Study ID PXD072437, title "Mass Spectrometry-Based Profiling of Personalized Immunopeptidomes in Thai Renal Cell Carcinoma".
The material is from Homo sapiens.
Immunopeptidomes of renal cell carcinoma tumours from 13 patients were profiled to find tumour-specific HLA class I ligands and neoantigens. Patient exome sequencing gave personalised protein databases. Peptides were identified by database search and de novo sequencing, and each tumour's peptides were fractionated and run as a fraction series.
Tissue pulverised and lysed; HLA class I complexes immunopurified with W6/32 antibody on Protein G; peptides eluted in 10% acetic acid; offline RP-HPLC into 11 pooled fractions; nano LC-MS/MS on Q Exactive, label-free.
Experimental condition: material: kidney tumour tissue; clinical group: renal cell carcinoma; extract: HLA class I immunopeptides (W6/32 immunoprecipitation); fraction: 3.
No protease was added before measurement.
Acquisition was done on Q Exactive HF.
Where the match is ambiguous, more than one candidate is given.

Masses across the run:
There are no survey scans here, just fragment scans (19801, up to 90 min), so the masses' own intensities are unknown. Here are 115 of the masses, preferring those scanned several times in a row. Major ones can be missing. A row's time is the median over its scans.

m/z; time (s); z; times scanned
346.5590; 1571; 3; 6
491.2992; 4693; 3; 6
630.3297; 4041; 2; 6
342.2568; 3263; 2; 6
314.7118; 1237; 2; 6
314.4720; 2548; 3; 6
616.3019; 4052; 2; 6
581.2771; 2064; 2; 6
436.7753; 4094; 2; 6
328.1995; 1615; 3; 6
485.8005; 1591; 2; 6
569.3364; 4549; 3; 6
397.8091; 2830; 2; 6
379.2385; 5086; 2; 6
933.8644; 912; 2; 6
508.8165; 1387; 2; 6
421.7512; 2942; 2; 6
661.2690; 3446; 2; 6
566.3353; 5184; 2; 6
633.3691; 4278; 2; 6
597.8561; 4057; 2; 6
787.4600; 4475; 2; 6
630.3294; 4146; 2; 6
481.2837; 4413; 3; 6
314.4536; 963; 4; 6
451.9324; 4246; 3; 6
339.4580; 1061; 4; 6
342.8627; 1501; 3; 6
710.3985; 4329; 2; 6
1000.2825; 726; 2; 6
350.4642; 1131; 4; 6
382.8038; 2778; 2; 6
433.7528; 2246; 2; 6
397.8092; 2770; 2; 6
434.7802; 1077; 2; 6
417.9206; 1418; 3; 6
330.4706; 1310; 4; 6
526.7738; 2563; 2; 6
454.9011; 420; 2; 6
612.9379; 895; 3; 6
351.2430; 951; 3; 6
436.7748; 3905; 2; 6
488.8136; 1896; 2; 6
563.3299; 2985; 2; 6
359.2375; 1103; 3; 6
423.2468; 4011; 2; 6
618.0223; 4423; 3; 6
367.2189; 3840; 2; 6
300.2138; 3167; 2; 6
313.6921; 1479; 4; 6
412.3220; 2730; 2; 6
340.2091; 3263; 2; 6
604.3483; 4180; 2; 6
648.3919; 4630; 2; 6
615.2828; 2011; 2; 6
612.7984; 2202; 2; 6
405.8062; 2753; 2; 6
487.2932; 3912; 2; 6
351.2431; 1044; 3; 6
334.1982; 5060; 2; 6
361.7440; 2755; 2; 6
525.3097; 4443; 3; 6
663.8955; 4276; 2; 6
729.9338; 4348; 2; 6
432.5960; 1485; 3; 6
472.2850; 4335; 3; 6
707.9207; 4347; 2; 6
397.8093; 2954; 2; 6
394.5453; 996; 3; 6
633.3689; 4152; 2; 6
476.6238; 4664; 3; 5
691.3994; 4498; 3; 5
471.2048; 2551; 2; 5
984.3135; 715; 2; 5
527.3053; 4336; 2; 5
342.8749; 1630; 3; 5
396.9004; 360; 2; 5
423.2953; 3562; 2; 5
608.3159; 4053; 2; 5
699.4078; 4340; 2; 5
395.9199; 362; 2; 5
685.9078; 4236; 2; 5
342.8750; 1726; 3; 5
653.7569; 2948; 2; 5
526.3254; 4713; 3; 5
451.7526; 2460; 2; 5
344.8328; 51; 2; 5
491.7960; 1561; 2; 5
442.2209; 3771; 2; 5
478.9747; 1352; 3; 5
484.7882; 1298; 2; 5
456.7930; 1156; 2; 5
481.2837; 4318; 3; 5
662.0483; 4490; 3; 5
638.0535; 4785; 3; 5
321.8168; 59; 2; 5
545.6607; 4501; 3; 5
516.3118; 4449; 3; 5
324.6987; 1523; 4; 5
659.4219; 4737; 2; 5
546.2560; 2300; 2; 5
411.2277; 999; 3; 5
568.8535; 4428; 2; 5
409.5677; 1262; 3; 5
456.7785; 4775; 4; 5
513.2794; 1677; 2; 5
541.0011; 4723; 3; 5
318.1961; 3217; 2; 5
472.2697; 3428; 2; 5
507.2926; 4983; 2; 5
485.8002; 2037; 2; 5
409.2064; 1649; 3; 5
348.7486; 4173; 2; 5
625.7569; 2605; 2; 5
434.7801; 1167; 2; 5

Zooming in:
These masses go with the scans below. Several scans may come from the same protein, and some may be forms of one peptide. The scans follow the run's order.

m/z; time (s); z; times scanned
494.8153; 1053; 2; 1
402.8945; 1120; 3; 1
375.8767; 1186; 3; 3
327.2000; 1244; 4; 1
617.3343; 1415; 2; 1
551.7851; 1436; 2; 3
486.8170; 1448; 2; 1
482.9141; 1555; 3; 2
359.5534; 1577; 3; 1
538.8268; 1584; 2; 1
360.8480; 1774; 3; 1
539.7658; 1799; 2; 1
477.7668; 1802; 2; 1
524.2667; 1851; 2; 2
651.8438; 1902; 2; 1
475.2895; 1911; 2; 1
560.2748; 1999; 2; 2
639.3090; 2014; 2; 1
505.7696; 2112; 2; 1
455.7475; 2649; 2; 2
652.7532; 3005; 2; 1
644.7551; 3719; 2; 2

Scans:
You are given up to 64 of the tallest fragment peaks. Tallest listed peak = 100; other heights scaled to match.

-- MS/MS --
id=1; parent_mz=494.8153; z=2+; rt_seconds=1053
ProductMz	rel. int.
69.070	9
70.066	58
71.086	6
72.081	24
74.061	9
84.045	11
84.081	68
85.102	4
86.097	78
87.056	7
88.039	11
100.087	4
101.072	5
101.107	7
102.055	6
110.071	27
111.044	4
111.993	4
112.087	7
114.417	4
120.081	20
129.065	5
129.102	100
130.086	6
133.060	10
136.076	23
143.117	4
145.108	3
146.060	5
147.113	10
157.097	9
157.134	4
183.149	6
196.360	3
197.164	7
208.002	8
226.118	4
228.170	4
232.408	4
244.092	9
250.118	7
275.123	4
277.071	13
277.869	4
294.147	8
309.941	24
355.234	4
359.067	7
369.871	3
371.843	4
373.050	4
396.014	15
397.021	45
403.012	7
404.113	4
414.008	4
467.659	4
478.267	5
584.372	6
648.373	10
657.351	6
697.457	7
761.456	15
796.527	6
Ions assigned:
147.113 y1
294.147 y2
478.267 y4
648.373 y6
761.456 y7
228.170 b2
129.102 y1-H2O
130.086 y1-NH3
584.372 y6-CH4SO
697.457 y7-CH4SO
796.527 y8-CH4SO
101.107 a1
355.234 int(IGIA)
72.081 imm(V)
84.081 imm(K-NH3)
86.097 imm(L/I)
What it could be: {"KVIGIAIM(ox)K": 0.99}

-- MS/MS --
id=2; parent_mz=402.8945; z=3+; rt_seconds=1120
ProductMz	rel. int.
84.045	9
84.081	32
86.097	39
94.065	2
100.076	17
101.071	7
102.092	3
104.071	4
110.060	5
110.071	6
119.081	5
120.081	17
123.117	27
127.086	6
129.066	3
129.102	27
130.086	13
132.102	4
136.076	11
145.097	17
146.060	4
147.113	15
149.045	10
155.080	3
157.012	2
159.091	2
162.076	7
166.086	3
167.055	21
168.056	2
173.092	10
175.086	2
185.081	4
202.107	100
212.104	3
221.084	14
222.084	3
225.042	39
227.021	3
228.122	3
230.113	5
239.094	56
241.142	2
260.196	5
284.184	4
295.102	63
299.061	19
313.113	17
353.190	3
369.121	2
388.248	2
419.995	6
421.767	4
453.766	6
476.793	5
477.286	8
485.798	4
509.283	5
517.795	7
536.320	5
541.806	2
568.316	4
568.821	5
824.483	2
Ions assigned:
147.113 y1
260.196 y2
388.248 y6++
453.766 y7++
517.795 y8++
568.316 y9++
173.092 b2
129.102 y1-H2O
130.086 y1-NH3
421.767 y7-CH4SO++
485.798 y8-CH4SO++
509.283 y8-NH3++
536.320 y9-CH4SO++
155.080 b2-H2O
145.097 a2
84.045 imm(Q-NH3)
84.081 imm(K-NH3)
86.097 imm(L/I)
101.071 imm(Q)
568.821 y9++ isotope
What it could be: {"ATQMVRM(ox)ILK": 0.75, "ATQM(ox)VRMILK": 0.25}
Same sequence; the site is what is uncertain.

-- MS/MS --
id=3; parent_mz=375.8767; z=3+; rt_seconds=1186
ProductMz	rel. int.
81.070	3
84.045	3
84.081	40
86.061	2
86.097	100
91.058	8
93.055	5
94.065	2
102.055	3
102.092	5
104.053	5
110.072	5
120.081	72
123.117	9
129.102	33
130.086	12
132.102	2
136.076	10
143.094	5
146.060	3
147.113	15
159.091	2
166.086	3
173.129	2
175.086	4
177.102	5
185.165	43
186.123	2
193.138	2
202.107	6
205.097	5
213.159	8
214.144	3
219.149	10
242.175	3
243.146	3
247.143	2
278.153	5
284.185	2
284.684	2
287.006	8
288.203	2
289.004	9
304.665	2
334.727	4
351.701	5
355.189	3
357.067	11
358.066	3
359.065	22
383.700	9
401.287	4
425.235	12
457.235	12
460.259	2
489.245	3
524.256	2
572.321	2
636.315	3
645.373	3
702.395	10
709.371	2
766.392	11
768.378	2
Ions assigned: nothing assigned
What it could be: no reliable match

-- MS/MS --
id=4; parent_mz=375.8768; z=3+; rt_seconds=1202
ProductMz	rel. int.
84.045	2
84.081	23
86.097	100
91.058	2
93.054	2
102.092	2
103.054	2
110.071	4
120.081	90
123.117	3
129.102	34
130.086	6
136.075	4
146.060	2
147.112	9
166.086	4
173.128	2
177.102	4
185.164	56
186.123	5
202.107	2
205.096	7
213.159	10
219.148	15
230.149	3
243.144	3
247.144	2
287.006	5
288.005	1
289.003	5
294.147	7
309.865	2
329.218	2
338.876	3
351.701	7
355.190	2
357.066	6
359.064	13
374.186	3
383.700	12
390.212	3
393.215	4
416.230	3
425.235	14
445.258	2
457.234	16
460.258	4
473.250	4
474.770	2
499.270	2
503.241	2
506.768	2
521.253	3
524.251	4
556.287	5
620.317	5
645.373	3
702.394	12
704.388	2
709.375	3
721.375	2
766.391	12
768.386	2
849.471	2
Ions assigned:
147.112 y1
645.373 y5
702.394 y6
351.701 y6++
849.471 y7
425.235 y7++
506.768 y8++
766.391 b6
383.700 b6++
129.102 y1-H2O
130.086 y1-NH3
416.230 y7-H2O++
177.102 int(FG-CO)
205.096 int(FG)
499.270 int(ERNV)
84.045 imm(E-H2O)
84.081 imm(K-NH3)
86.097 imm(L/I)
120.081 imm(F)
136.075 imm(Y)
What it could be: {"LYFGERNVK": 0.80, "another sequence or form": 0.20}

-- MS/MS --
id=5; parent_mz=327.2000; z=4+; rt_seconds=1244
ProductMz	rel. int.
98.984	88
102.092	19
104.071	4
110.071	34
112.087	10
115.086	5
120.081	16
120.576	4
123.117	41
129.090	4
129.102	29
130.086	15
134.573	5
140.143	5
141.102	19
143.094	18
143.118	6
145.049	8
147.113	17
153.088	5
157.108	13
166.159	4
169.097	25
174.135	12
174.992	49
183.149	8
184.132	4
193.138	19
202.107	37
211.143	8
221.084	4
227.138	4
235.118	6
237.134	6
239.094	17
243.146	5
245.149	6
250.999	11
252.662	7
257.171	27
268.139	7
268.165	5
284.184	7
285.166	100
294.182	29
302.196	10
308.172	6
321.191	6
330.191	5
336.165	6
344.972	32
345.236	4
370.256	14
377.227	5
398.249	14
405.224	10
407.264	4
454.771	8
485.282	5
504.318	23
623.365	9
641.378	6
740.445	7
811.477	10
Ions assigned:
147.113 y1
294.182 y2
407.264 y3
504.318 y4
252.662 y4++
641.378 y5
321.191 y5++
740.445 y6
811.477 y7
454.771 y8++
285.166 b2
398.249 b3
268.165 b7+++
129.102 y1-H2O
130.086 y1-NH3
268.139 b2-NH3
134.573 b2-NH3++
257.171 a2
370.256 a3
308.172 int(AVH)
405.224 int(PAVH)
110.071 imm(H)
112.087 imm(R-NH3)
120.081 imm(F)
What it could be: {"RQLPAVHPIFK": 0.99}

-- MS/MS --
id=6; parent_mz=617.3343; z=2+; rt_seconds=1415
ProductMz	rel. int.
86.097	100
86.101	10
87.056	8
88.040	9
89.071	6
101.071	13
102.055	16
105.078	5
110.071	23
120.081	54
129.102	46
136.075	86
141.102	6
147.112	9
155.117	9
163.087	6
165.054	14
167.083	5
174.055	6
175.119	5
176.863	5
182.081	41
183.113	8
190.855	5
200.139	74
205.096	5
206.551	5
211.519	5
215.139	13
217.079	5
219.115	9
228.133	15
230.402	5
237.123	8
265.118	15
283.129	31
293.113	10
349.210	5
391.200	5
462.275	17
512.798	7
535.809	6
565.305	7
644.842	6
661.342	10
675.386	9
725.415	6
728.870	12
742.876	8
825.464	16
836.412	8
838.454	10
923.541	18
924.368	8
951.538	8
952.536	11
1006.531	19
Ions assigned:
182.081 y1
283.129 y2
1006.531 y7
228.133 b2
391.200 b3
675.386 b5
838.454 b6
951.538 b7
265.118 y2-H2O
825.464 y6-H2O
87.056 a1
200.139 a2
923.541 a7
215.139 int(IT)
86.097 imm(L/I)
136.075 imm(Y)
What it could be: {"NIYRKYITY": 0.99}

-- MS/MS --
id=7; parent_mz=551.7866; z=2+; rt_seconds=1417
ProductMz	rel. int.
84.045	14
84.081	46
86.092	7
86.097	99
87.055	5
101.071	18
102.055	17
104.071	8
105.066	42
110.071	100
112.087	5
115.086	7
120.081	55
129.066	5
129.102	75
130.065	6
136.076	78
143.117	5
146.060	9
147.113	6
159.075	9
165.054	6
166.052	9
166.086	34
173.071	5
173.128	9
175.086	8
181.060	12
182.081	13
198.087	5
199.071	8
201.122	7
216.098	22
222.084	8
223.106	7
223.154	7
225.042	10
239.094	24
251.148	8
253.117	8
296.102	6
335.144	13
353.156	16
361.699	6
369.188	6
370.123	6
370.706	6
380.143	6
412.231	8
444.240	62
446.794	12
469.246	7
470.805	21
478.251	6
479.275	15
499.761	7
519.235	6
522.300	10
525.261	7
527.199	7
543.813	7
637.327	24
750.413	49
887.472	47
Ions assigned:
166.086 y1
253.117 y2
522.300 y4
637.327 y5
750.413 y6
887.472 y7
444.240 y7++
216.098 b2
353.156 b3
369.188 b6++
469.246 b8++
499.761 y8-NH3++
198.087 b2-H2O
199.071 b2-NH3
335.144 b3-H2O
173.128 int(LS-CO)
201.122 int(LS)
223.154 int(HL-CO)
251.148 int(HL)
84.045 imm(Q-NH3)
86.097 imm(L/I)
101.071 imm(Q)
110.071 imm(H)
112.087 imm(R-NH3)
120.081 imm(F)
What it could be: {"SQHLDRLSF": 0.98}

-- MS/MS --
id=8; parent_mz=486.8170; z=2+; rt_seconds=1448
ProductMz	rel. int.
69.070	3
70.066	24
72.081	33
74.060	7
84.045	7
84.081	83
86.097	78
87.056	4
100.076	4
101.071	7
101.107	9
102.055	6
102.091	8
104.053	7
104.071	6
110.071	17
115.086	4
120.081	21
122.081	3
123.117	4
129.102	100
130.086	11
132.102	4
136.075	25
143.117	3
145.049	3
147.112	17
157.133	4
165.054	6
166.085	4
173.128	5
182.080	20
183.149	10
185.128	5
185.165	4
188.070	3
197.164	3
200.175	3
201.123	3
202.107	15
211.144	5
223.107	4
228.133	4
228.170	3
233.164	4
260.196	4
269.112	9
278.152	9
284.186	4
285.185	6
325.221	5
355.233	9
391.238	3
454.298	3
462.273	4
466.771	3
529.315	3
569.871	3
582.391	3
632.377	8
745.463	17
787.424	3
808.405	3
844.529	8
Relative to scan 1, this peptide measures about 16.00 Da lighter. Recurring here: scan 1's b2 and y1. Moved by the same mass: that scan's y2 to 278.152, y4 to 462.273, y6 to 632.377, y7 to 745.463.
Ions assigned:
147.112 y1
278.152 y2
391.238 y3
462.273 y4
632.377 y6
745.463 y7
844.529 y8
228.170 b2
582.391 b6
129.102 y1-H2O
130.086 y1-NH3
211.144 b2-NH3
101.107 a1
200.175 a2
355.233 int(IGIA)
72.081 imm(V)
84.081 imm(K-NH3)
86.097 imm(L/I)
104.053 imm(M)
What it could be: {"KVIGIAIMK": 0.99}

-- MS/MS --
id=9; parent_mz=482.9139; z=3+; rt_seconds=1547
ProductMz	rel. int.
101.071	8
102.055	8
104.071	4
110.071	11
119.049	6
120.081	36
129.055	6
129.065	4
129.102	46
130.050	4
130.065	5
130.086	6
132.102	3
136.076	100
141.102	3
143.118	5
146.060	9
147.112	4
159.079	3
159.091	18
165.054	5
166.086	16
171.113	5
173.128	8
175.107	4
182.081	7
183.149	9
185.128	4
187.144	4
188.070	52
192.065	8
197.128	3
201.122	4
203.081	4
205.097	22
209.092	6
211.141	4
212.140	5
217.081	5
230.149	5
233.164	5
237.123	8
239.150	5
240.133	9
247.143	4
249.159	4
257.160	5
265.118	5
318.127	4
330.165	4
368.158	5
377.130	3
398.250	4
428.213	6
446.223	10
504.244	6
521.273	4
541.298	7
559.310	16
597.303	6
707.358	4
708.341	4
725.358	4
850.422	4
Ions assigned:
205.097 y1
368.158 y2
597.303 y4
725.358 y5
230.149 b2
159.091 b3++
446.223 b4
559.310 b5
850.422 b7
707.358 y5-H2O
708.341 y5-NH3
212.140 b2-H2O
428.213 b4-H2O
541.298 b5-H2O
318.127 int(TSE)
330.165 int(SEL)
521.273 int(YQKT)
101.071 imm(Q)
102.055 imm(E)
136.076 imm(Y)
What it could be: {"KTSELYQKTYW": 0.99}

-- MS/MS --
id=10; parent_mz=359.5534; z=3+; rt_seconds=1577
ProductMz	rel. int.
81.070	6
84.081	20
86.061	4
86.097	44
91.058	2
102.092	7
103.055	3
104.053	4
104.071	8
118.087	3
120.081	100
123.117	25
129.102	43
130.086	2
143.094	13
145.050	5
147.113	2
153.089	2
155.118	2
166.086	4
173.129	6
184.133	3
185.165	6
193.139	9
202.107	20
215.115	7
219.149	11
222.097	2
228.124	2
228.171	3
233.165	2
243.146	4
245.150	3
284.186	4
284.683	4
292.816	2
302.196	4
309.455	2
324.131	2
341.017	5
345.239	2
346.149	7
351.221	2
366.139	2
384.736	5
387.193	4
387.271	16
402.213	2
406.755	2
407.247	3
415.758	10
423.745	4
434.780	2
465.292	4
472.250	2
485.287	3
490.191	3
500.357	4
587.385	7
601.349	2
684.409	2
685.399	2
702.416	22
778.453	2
Ions assigned:
118.087 y1
387.271 y3
500.357 y4
587.385 y5
702.416 y6
415.758 y7++
465.292 y8++
423.745 b7++
684.409 y6-H2O
406.755 y7-H2O++
407.247 y7-NH3++
219.149 a2
228.171 int(VK)
472.250 int(DSIR)
84.081 imm(K-NH3)
86.097 imm(L/I)
120.081 imm(F)
What it could be: {"FVKDSIRLV": 0.99}

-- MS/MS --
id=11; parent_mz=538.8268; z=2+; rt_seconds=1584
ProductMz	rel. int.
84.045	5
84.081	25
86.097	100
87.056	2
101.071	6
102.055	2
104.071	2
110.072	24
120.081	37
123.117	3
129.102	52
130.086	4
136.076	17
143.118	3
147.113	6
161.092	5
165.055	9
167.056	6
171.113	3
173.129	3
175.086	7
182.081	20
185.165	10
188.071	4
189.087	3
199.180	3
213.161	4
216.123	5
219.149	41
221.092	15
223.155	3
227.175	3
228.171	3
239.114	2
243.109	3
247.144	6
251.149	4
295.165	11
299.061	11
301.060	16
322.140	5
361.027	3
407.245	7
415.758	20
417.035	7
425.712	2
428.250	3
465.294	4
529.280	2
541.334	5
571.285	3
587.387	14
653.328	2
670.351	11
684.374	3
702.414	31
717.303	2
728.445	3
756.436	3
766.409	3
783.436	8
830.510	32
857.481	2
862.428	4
The same neutral mass as scan 10, in a different charge state and at about the same time. Shared peaks include that scan's y5, y6, y7++ and y8++.
Ions assigned:
587.387 y5
702.414 y6
830.510 y7
415.758 y7++
465.294 y8++
247.144 b2
213.161 y2-H2O
407.245 y7-NH3++
219.149 a2
228.171 int(VK)
84.081 imm(K-NH3)
86.097 imm(L/I)
120.081 imm(F)
What it could be: {"FVKDSIRLV": 0.99}

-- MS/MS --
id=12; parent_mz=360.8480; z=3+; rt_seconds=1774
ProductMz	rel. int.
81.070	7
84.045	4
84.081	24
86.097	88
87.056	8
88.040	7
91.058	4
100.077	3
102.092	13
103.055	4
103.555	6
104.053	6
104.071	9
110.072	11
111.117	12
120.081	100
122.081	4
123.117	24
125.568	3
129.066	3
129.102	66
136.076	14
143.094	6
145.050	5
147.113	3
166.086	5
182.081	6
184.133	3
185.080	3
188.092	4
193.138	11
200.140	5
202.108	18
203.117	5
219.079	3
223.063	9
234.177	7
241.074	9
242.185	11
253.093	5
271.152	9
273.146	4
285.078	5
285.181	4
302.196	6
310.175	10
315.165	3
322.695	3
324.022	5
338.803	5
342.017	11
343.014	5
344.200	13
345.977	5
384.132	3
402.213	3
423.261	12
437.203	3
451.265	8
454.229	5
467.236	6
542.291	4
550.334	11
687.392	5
Ions assigned:
182.081 y1
451.265 y3
550.334 y4
687.392 y5
344.200 y5++
467.236 y7++
384.132 int(MDH)
86.097 imm(L/I)
88.040 imm(D)
104.053 imm(M)
110.072 imm(H)
120.081 imm(F)
136.076 imm(Y)
What it could be: {"FMDHVLRY": 0.99}

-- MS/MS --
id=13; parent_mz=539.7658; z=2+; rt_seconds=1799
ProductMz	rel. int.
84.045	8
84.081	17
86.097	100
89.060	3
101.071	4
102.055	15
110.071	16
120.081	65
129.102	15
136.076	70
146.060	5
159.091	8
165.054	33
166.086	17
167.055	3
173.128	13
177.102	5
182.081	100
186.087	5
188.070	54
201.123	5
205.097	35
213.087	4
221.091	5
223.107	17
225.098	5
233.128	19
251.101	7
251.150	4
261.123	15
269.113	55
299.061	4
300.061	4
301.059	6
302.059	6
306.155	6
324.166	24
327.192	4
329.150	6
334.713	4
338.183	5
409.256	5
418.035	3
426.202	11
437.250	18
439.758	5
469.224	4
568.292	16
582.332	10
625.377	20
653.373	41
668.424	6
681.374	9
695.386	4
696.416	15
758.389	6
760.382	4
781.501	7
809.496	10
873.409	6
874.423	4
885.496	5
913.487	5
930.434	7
Ions assigned:
182.081 y1
269.113 y2
324.166 b3
437.250 b4
568.292 b5
681.374 b6
251.101 y2-H2O
306.155 b3-H2O
409.256 a4
653.373 a6
225.098 int(SH)
251.150 int(HI)
338.183 int(SHI)
469.224 int(SHIM)
84.045 imm(E-H2O)
86.097 imm(L/I)
102.055 imm(E)
110.071 imm(H)
136.076 imm(Y)
What it could be: {"VSHIMLESY": 0.99}

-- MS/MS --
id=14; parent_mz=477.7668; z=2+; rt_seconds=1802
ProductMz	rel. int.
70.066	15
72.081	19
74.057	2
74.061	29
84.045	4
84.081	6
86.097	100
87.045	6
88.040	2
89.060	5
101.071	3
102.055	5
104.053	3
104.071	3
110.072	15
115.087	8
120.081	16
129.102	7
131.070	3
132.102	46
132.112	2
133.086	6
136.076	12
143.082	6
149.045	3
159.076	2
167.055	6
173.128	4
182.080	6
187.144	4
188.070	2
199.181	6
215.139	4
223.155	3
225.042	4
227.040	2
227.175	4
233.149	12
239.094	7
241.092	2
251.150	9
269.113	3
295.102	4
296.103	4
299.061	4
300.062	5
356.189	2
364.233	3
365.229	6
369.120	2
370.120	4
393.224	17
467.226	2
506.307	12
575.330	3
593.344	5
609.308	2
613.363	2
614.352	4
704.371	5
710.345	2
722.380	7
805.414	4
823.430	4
Ions assigned:
132.102 y1
233.149 y2
143.082 b2
393.224 b4
506.307 b5
593.344 b6
722.380 b7
823.430 b8
215.139 y2-H2O
575.330 b6-H2O
704.371 b7-H2O
805.414 b8-H2O
115.087 a2
365.229 a4
223.155 int(IH-CO)
251.150 int(IH)
364.233 int(IHI)
467.226 int(HISE)
74.061 imm(T)
84.045 imm(E-H2O)
86.097 imm(L/I)
102.055 imm(E)
110.072 imm(H)
What it could be: {"AAIHISETL": 0.99}

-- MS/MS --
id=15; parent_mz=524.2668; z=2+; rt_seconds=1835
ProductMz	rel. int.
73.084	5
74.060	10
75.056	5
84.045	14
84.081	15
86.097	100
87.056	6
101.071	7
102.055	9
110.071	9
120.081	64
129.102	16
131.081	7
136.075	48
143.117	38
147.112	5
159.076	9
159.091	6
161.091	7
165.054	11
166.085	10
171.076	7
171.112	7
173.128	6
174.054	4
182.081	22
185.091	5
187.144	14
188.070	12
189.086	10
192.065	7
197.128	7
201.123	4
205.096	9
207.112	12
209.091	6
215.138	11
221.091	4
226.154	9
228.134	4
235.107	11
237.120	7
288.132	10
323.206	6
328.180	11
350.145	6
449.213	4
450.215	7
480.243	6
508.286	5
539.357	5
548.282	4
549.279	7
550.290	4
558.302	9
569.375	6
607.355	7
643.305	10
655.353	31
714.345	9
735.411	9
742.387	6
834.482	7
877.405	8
Ions assigned:
205.096 y1
558.302 y4
655.353 y5
328.180 y5++
742.387 y6
159.076 b2
288.132 b3-H2O
131.081 a2
323.206 int(PPK)
74.060 imm(T)
84.045 imm(Q-NH3)
84.081 imm(K-NH3)
101.071 imm(Q)
120.081 imm(F)
159.091 imm(W)
What it could be: {"GTFSPPKQW": 0.99}

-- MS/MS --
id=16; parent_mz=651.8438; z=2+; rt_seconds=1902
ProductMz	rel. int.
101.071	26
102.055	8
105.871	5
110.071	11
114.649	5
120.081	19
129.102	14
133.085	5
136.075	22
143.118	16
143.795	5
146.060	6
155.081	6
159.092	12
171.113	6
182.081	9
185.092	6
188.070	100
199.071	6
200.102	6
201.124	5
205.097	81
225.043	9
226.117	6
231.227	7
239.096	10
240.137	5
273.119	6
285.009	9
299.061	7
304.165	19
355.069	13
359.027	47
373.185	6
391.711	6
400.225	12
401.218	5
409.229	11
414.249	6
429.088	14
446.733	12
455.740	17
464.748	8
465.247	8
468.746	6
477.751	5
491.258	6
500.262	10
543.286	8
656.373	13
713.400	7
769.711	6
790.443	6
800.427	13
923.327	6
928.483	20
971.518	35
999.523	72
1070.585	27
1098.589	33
Ions assigned:
205.097 y1
304.165 y2
414.249 b4
543.286 b5
656.373 b6
713.400 b7
800.427 b8
928.483 b9
464.748 b9++
999.523 b10
500.262 b10++
1098.589 b11
240.137 b3-H2O
391.711 b8-H2O++
455.740 b9-H2O++
491.258 b10-H2O++
971.518 a10
1070.585 a11
273.119 int(GSQ)
101.071 imm(Q)
102.055 imm(E)
159.092 imm(W)
465.247 b9++ isotope
What it could be: {"GTVREIGSQAVW": 0.99}

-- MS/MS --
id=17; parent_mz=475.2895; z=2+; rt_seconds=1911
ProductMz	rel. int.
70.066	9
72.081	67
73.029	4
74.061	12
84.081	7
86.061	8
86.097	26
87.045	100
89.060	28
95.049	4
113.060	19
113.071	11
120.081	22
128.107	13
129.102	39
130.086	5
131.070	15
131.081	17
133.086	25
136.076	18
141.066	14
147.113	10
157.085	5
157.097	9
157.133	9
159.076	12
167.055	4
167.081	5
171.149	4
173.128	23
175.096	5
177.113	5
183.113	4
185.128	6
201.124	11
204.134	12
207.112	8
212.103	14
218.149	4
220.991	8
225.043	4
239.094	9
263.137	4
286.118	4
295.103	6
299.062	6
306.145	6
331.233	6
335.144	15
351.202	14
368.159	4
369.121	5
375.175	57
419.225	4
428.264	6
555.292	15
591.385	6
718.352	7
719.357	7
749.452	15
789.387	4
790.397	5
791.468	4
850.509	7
Ions assigned:
147.113 y1
218.149 y2
331.233 y3
591.385 y5
749.452 y7
850.509 y8
201.124 b2
129.102 y1-H2O
130.086 y1-NH3
183.113 b2-H2O
173.128 a2
306.145 int(SAF)
419.225 int(SAFL)
72.081 imm(V)
74.061 imm(T)
84.081 imm(K-NH3)
86.097 imm(L/I)
120.081 imm(F)
What it could be: {"VTSAFLLAK": 0.99}

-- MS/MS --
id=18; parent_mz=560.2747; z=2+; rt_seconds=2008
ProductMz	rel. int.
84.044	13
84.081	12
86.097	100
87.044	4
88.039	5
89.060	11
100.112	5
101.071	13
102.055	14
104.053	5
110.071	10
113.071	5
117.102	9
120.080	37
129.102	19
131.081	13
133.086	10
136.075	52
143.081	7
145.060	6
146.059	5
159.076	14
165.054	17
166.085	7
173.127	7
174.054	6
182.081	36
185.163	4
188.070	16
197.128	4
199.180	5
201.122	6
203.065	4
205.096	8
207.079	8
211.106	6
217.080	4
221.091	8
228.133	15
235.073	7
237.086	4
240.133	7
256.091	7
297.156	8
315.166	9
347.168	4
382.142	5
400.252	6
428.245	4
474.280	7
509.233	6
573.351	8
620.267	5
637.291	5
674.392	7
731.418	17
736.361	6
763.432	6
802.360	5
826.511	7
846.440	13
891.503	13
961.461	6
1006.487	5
Ions assigned:
205.096 y1
474.280 y3
573.351 y4
674.392 y5
731.418 y6
846.440 y7
961.461 y8
159.076 b2
802.360 b8
256.091 b3-H2O
131.081 a2
86.097 imm(L/I)
88.039 imm(D)
What it could be: {"ASDDGTVRIW": 0.80, "another sequence or form": 0.20}

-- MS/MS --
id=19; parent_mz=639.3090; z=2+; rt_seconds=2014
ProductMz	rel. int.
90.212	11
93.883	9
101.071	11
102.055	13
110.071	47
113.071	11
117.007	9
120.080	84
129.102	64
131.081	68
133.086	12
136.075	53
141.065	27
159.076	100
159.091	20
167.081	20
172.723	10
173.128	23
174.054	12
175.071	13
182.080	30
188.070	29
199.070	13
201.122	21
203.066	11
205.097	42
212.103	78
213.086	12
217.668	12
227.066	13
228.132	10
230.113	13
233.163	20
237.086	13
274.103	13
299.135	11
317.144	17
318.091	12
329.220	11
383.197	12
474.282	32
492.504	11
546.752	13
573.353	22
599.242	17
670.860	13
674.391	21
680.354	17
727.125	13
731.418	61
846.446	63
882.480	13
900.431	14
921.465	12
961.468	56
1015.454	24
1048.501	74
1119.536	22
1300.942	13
Ions assigned:
205.097 y1
474.282 y3
573.353 y4
674.391 y5
731.418 y6
846.446 y7
961.468 y8
1048.501 y9
1119.536 y10
159.076 b2
230.113 b3
317.144 b4
141.065 b2-H2O
212.103 b3-H2O
299.135 b4-H2O
131.081 a2
173.128 int(TV-CO)
175.071 int(SD-CO)
201.122 int(TV)
203.066 int(SD)
274.103 int(ASD)
318.091 int(SDD)
159.091 imm(W)
What it could be: {"ASASDDGTVRIW": 0.99}

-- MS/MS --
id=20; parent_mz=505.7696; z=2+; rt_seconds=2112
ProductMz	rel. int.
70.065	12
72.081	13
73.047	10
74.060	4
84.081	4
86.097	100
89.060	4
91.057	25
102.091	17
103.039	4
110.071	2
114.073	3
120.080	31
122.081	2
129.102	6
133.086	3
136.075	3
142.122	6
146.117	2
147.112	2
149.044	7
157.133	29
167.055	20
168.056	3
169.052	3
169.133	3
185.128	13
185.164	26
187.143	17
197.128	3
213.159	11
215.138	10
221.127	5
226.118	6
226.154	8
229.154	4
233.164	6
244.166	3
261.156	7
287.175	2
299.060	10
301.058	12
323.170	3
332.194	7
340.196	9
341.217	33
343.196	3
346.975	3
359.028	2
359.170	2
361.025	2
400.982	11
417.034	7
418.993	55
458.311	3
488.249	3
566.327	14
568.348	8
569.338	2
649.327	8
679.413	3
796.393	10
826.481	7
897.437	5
Ions assigned:
147.112 y1
261.156 y2
649.327 y6
796.393 y7
897.437 y8
215.138 b2
129.102 y1-H2O
197.128 b2-H2O
488.249 b5-H2O
187.143 a2
359.170 int(PFN)
70.065 imm(P)
74.060 imm(T)
84.081 imm(K-NH3)
86.097 imm(L/I)
120.080 imm(F)
What it could be: {"ITFGSPFNK": 0.90}

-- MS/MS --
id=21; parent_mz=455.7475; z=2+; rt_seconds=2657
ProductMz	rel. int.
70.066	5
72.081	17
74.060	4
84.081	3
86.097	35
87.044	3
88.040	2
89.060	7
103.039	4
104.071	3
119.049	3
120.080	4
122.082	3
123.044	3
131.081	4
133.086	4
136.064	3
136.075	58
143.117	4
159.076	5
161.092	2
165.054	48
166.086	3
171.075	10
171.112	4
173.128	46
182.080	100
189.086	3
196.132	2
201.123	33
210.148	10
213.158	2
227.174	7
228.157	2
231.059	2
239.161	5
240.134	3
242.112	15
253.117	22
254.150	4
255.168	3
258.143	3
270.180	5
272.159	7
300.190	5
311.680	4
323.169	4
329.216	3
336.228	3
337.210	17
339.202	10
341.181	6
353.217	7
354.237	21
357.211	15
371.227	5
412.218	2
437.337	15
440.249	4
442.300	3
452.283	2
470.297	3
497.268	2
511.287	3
Ions assigned:
182.080 y1
253.117 y2
201.123 b2
300.190 b3
357.211 b4
470.297 b5
339.202 b4-H2O
452.283 b5-H2O
173.128 a2
329.216 a4
442.300 a5
131.081 int(SA-CO)
143.117 int(GI-CO)
159.076 int(SA)
161.092 int(TS-CO)
171.075 int(TS-H2O)
171.112 int(GI)
189.086 int(TS)
213.158 int(LV)
254.150 int(GIT-H2O)
270.180 int(LVG)
272.159 int(GIT)
371.227 int(VGIT)
72.081 imm(V)
74.060 imm(T)
86.097 imm(L/I)
136.075 imm(Y)
What it could be: {"SLVGITSAY": 0.99}

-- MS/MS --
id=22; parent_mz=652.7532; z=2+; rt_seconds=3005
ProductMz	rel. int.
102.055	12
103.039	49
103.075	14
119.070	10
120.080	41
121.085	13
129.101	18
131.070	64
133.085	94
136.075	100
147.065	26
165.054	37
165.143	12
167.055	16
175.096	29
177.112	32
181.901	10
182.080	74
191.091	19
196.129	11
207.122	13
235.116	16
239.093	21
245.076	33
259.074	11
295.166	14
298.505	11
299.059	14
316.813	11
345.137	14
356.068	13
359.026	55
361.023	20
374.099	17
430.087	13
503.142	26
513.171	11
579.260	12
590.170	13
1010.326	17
Ions assigned:
182.080 y1
295.166 y2
259.074 b2
374.099 b3
503.142 b4
590.170 b5
1010.326 b8
345.137 int(SEQ)
102.055 imm(E)
136.075 imm(Y)
What it could be: {"(pyro)-QM(ox)DESEQYLY": 0.99}

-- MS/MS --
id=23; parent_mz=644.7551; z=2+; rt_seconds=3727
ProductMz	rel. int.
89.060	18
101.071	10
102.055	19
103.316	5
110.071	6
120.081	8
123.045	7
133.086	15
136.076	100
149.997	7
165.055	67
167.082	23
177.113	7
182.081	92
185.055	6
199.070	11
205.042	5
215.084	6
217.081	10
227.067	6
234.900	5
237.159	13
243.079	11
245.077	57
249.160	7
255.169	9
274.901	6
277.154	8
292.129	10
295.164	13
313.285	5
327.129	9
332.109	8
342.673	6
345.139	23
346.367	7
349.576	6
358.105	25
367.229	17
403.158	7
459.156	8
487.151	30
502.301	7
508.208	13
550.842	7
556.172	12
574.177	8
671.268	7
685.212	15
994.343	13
Against scan 22, this peptide measures about 16.00 Da lighter. Shared peaks include scan 22's y1 and y2. Moved by the same mass: scan 22's b2 to 243.079, b3 to 358.105, b4 to 487.151, b5 to 574.177, b8 to 994.343.
Ions assigned:
182.081 y1
295.164 y2
243.079 b2
358.105 b3
487.151 b4
574.177 b5
994.343 b8
277.154 y2-H2O
556.172 b5-H2O
685.212 b6-H2O
215.084 a2
459.156 a4
199.070 int(ES-H2O)
217.081 int(ES)
227.067 int(DE-H2O)
245.077 int(DE)
292.129 int(QY)
327.129 int(SEQ-H2O)
332.109 int(DES)
345.139 int(SEQ)
508.208 int(SEQY)
101.071 imm(Q)
102.055 imm(E)
136.076 imm(Y)
What it could be: {"(pyro)-QMDESEQYLY": 0.99}

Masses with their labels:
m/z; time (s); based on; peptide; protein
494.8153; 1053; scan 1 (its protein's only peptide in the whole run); KVIGIAIM(ox)K; THUMPD2 (rests on one peptide)
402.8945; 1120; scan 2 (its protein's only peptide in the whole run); ATQMVRM(ox)ILK (site uncertain); CCT5 (rests on one peptide)
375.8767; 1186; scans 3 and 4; LYFGERNVK (uncertain); -
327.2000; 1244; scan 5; RQLPAVHPIFK; ALOX5
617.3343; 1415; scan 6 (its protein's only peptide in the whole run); NIYRKYITY; DNAH5 (rests on one peptide)
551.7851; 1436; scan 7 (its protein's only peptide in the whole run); SQHLDRLSF; ZSWIM3 (rests on one peptide)
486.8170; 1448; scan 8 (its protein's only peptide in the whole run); KVIGIAIMK; THUMPD2 (rests on one peptide)
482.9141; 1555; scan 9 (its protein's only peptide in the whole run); KTSELYQKTYW; PLBD2 (rests on one peptide)
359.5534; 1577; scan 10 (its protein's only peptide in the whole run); FVKDSIRLV; SEC61G (rests on one peptide)
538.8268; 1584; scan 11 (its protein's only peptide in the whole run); FVKDSIRLV; SEC61G (rests on one peptide)
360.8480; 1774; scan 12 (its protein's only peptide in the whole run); FMDHVLRY; ACLY (rests on one peptide)
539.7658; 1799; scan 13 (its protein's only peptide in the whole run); VSHIMLESY; COPS3 (rests on one peptide)
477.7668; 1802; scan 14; AAIHISETL; EPB41L3
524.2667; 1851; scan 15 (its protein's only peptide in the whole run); GTFSPPKQW; DACT1 (rests on one peptide)
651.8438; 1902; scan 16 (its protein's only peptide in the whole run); GTVREIGSQAVW; ANAPC10 (rests on one peptide)
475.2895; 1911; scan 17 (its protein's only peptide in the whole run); VTSAFLLAK; STARD3NL (rests on one peptide)
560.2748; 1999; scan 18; ASDDGTVRIW (uncertain); WDR26, if the peptide is right
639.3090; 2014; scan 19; ASASDDGTVRIW; WDR26
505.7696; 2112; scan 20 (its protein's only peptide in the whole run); ITFGSPFNK; ABCC9 (rests on one peptide)
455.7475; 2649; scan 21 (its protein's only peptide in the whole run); SLVGITSAY; PPP1R12A (rests on one peptide)
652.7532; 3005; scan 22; (pyro)-QM(ox)DESEQYLY; KIFAP3
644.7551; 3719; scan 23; (pyro)-QMDESEQYLY; KIFAP3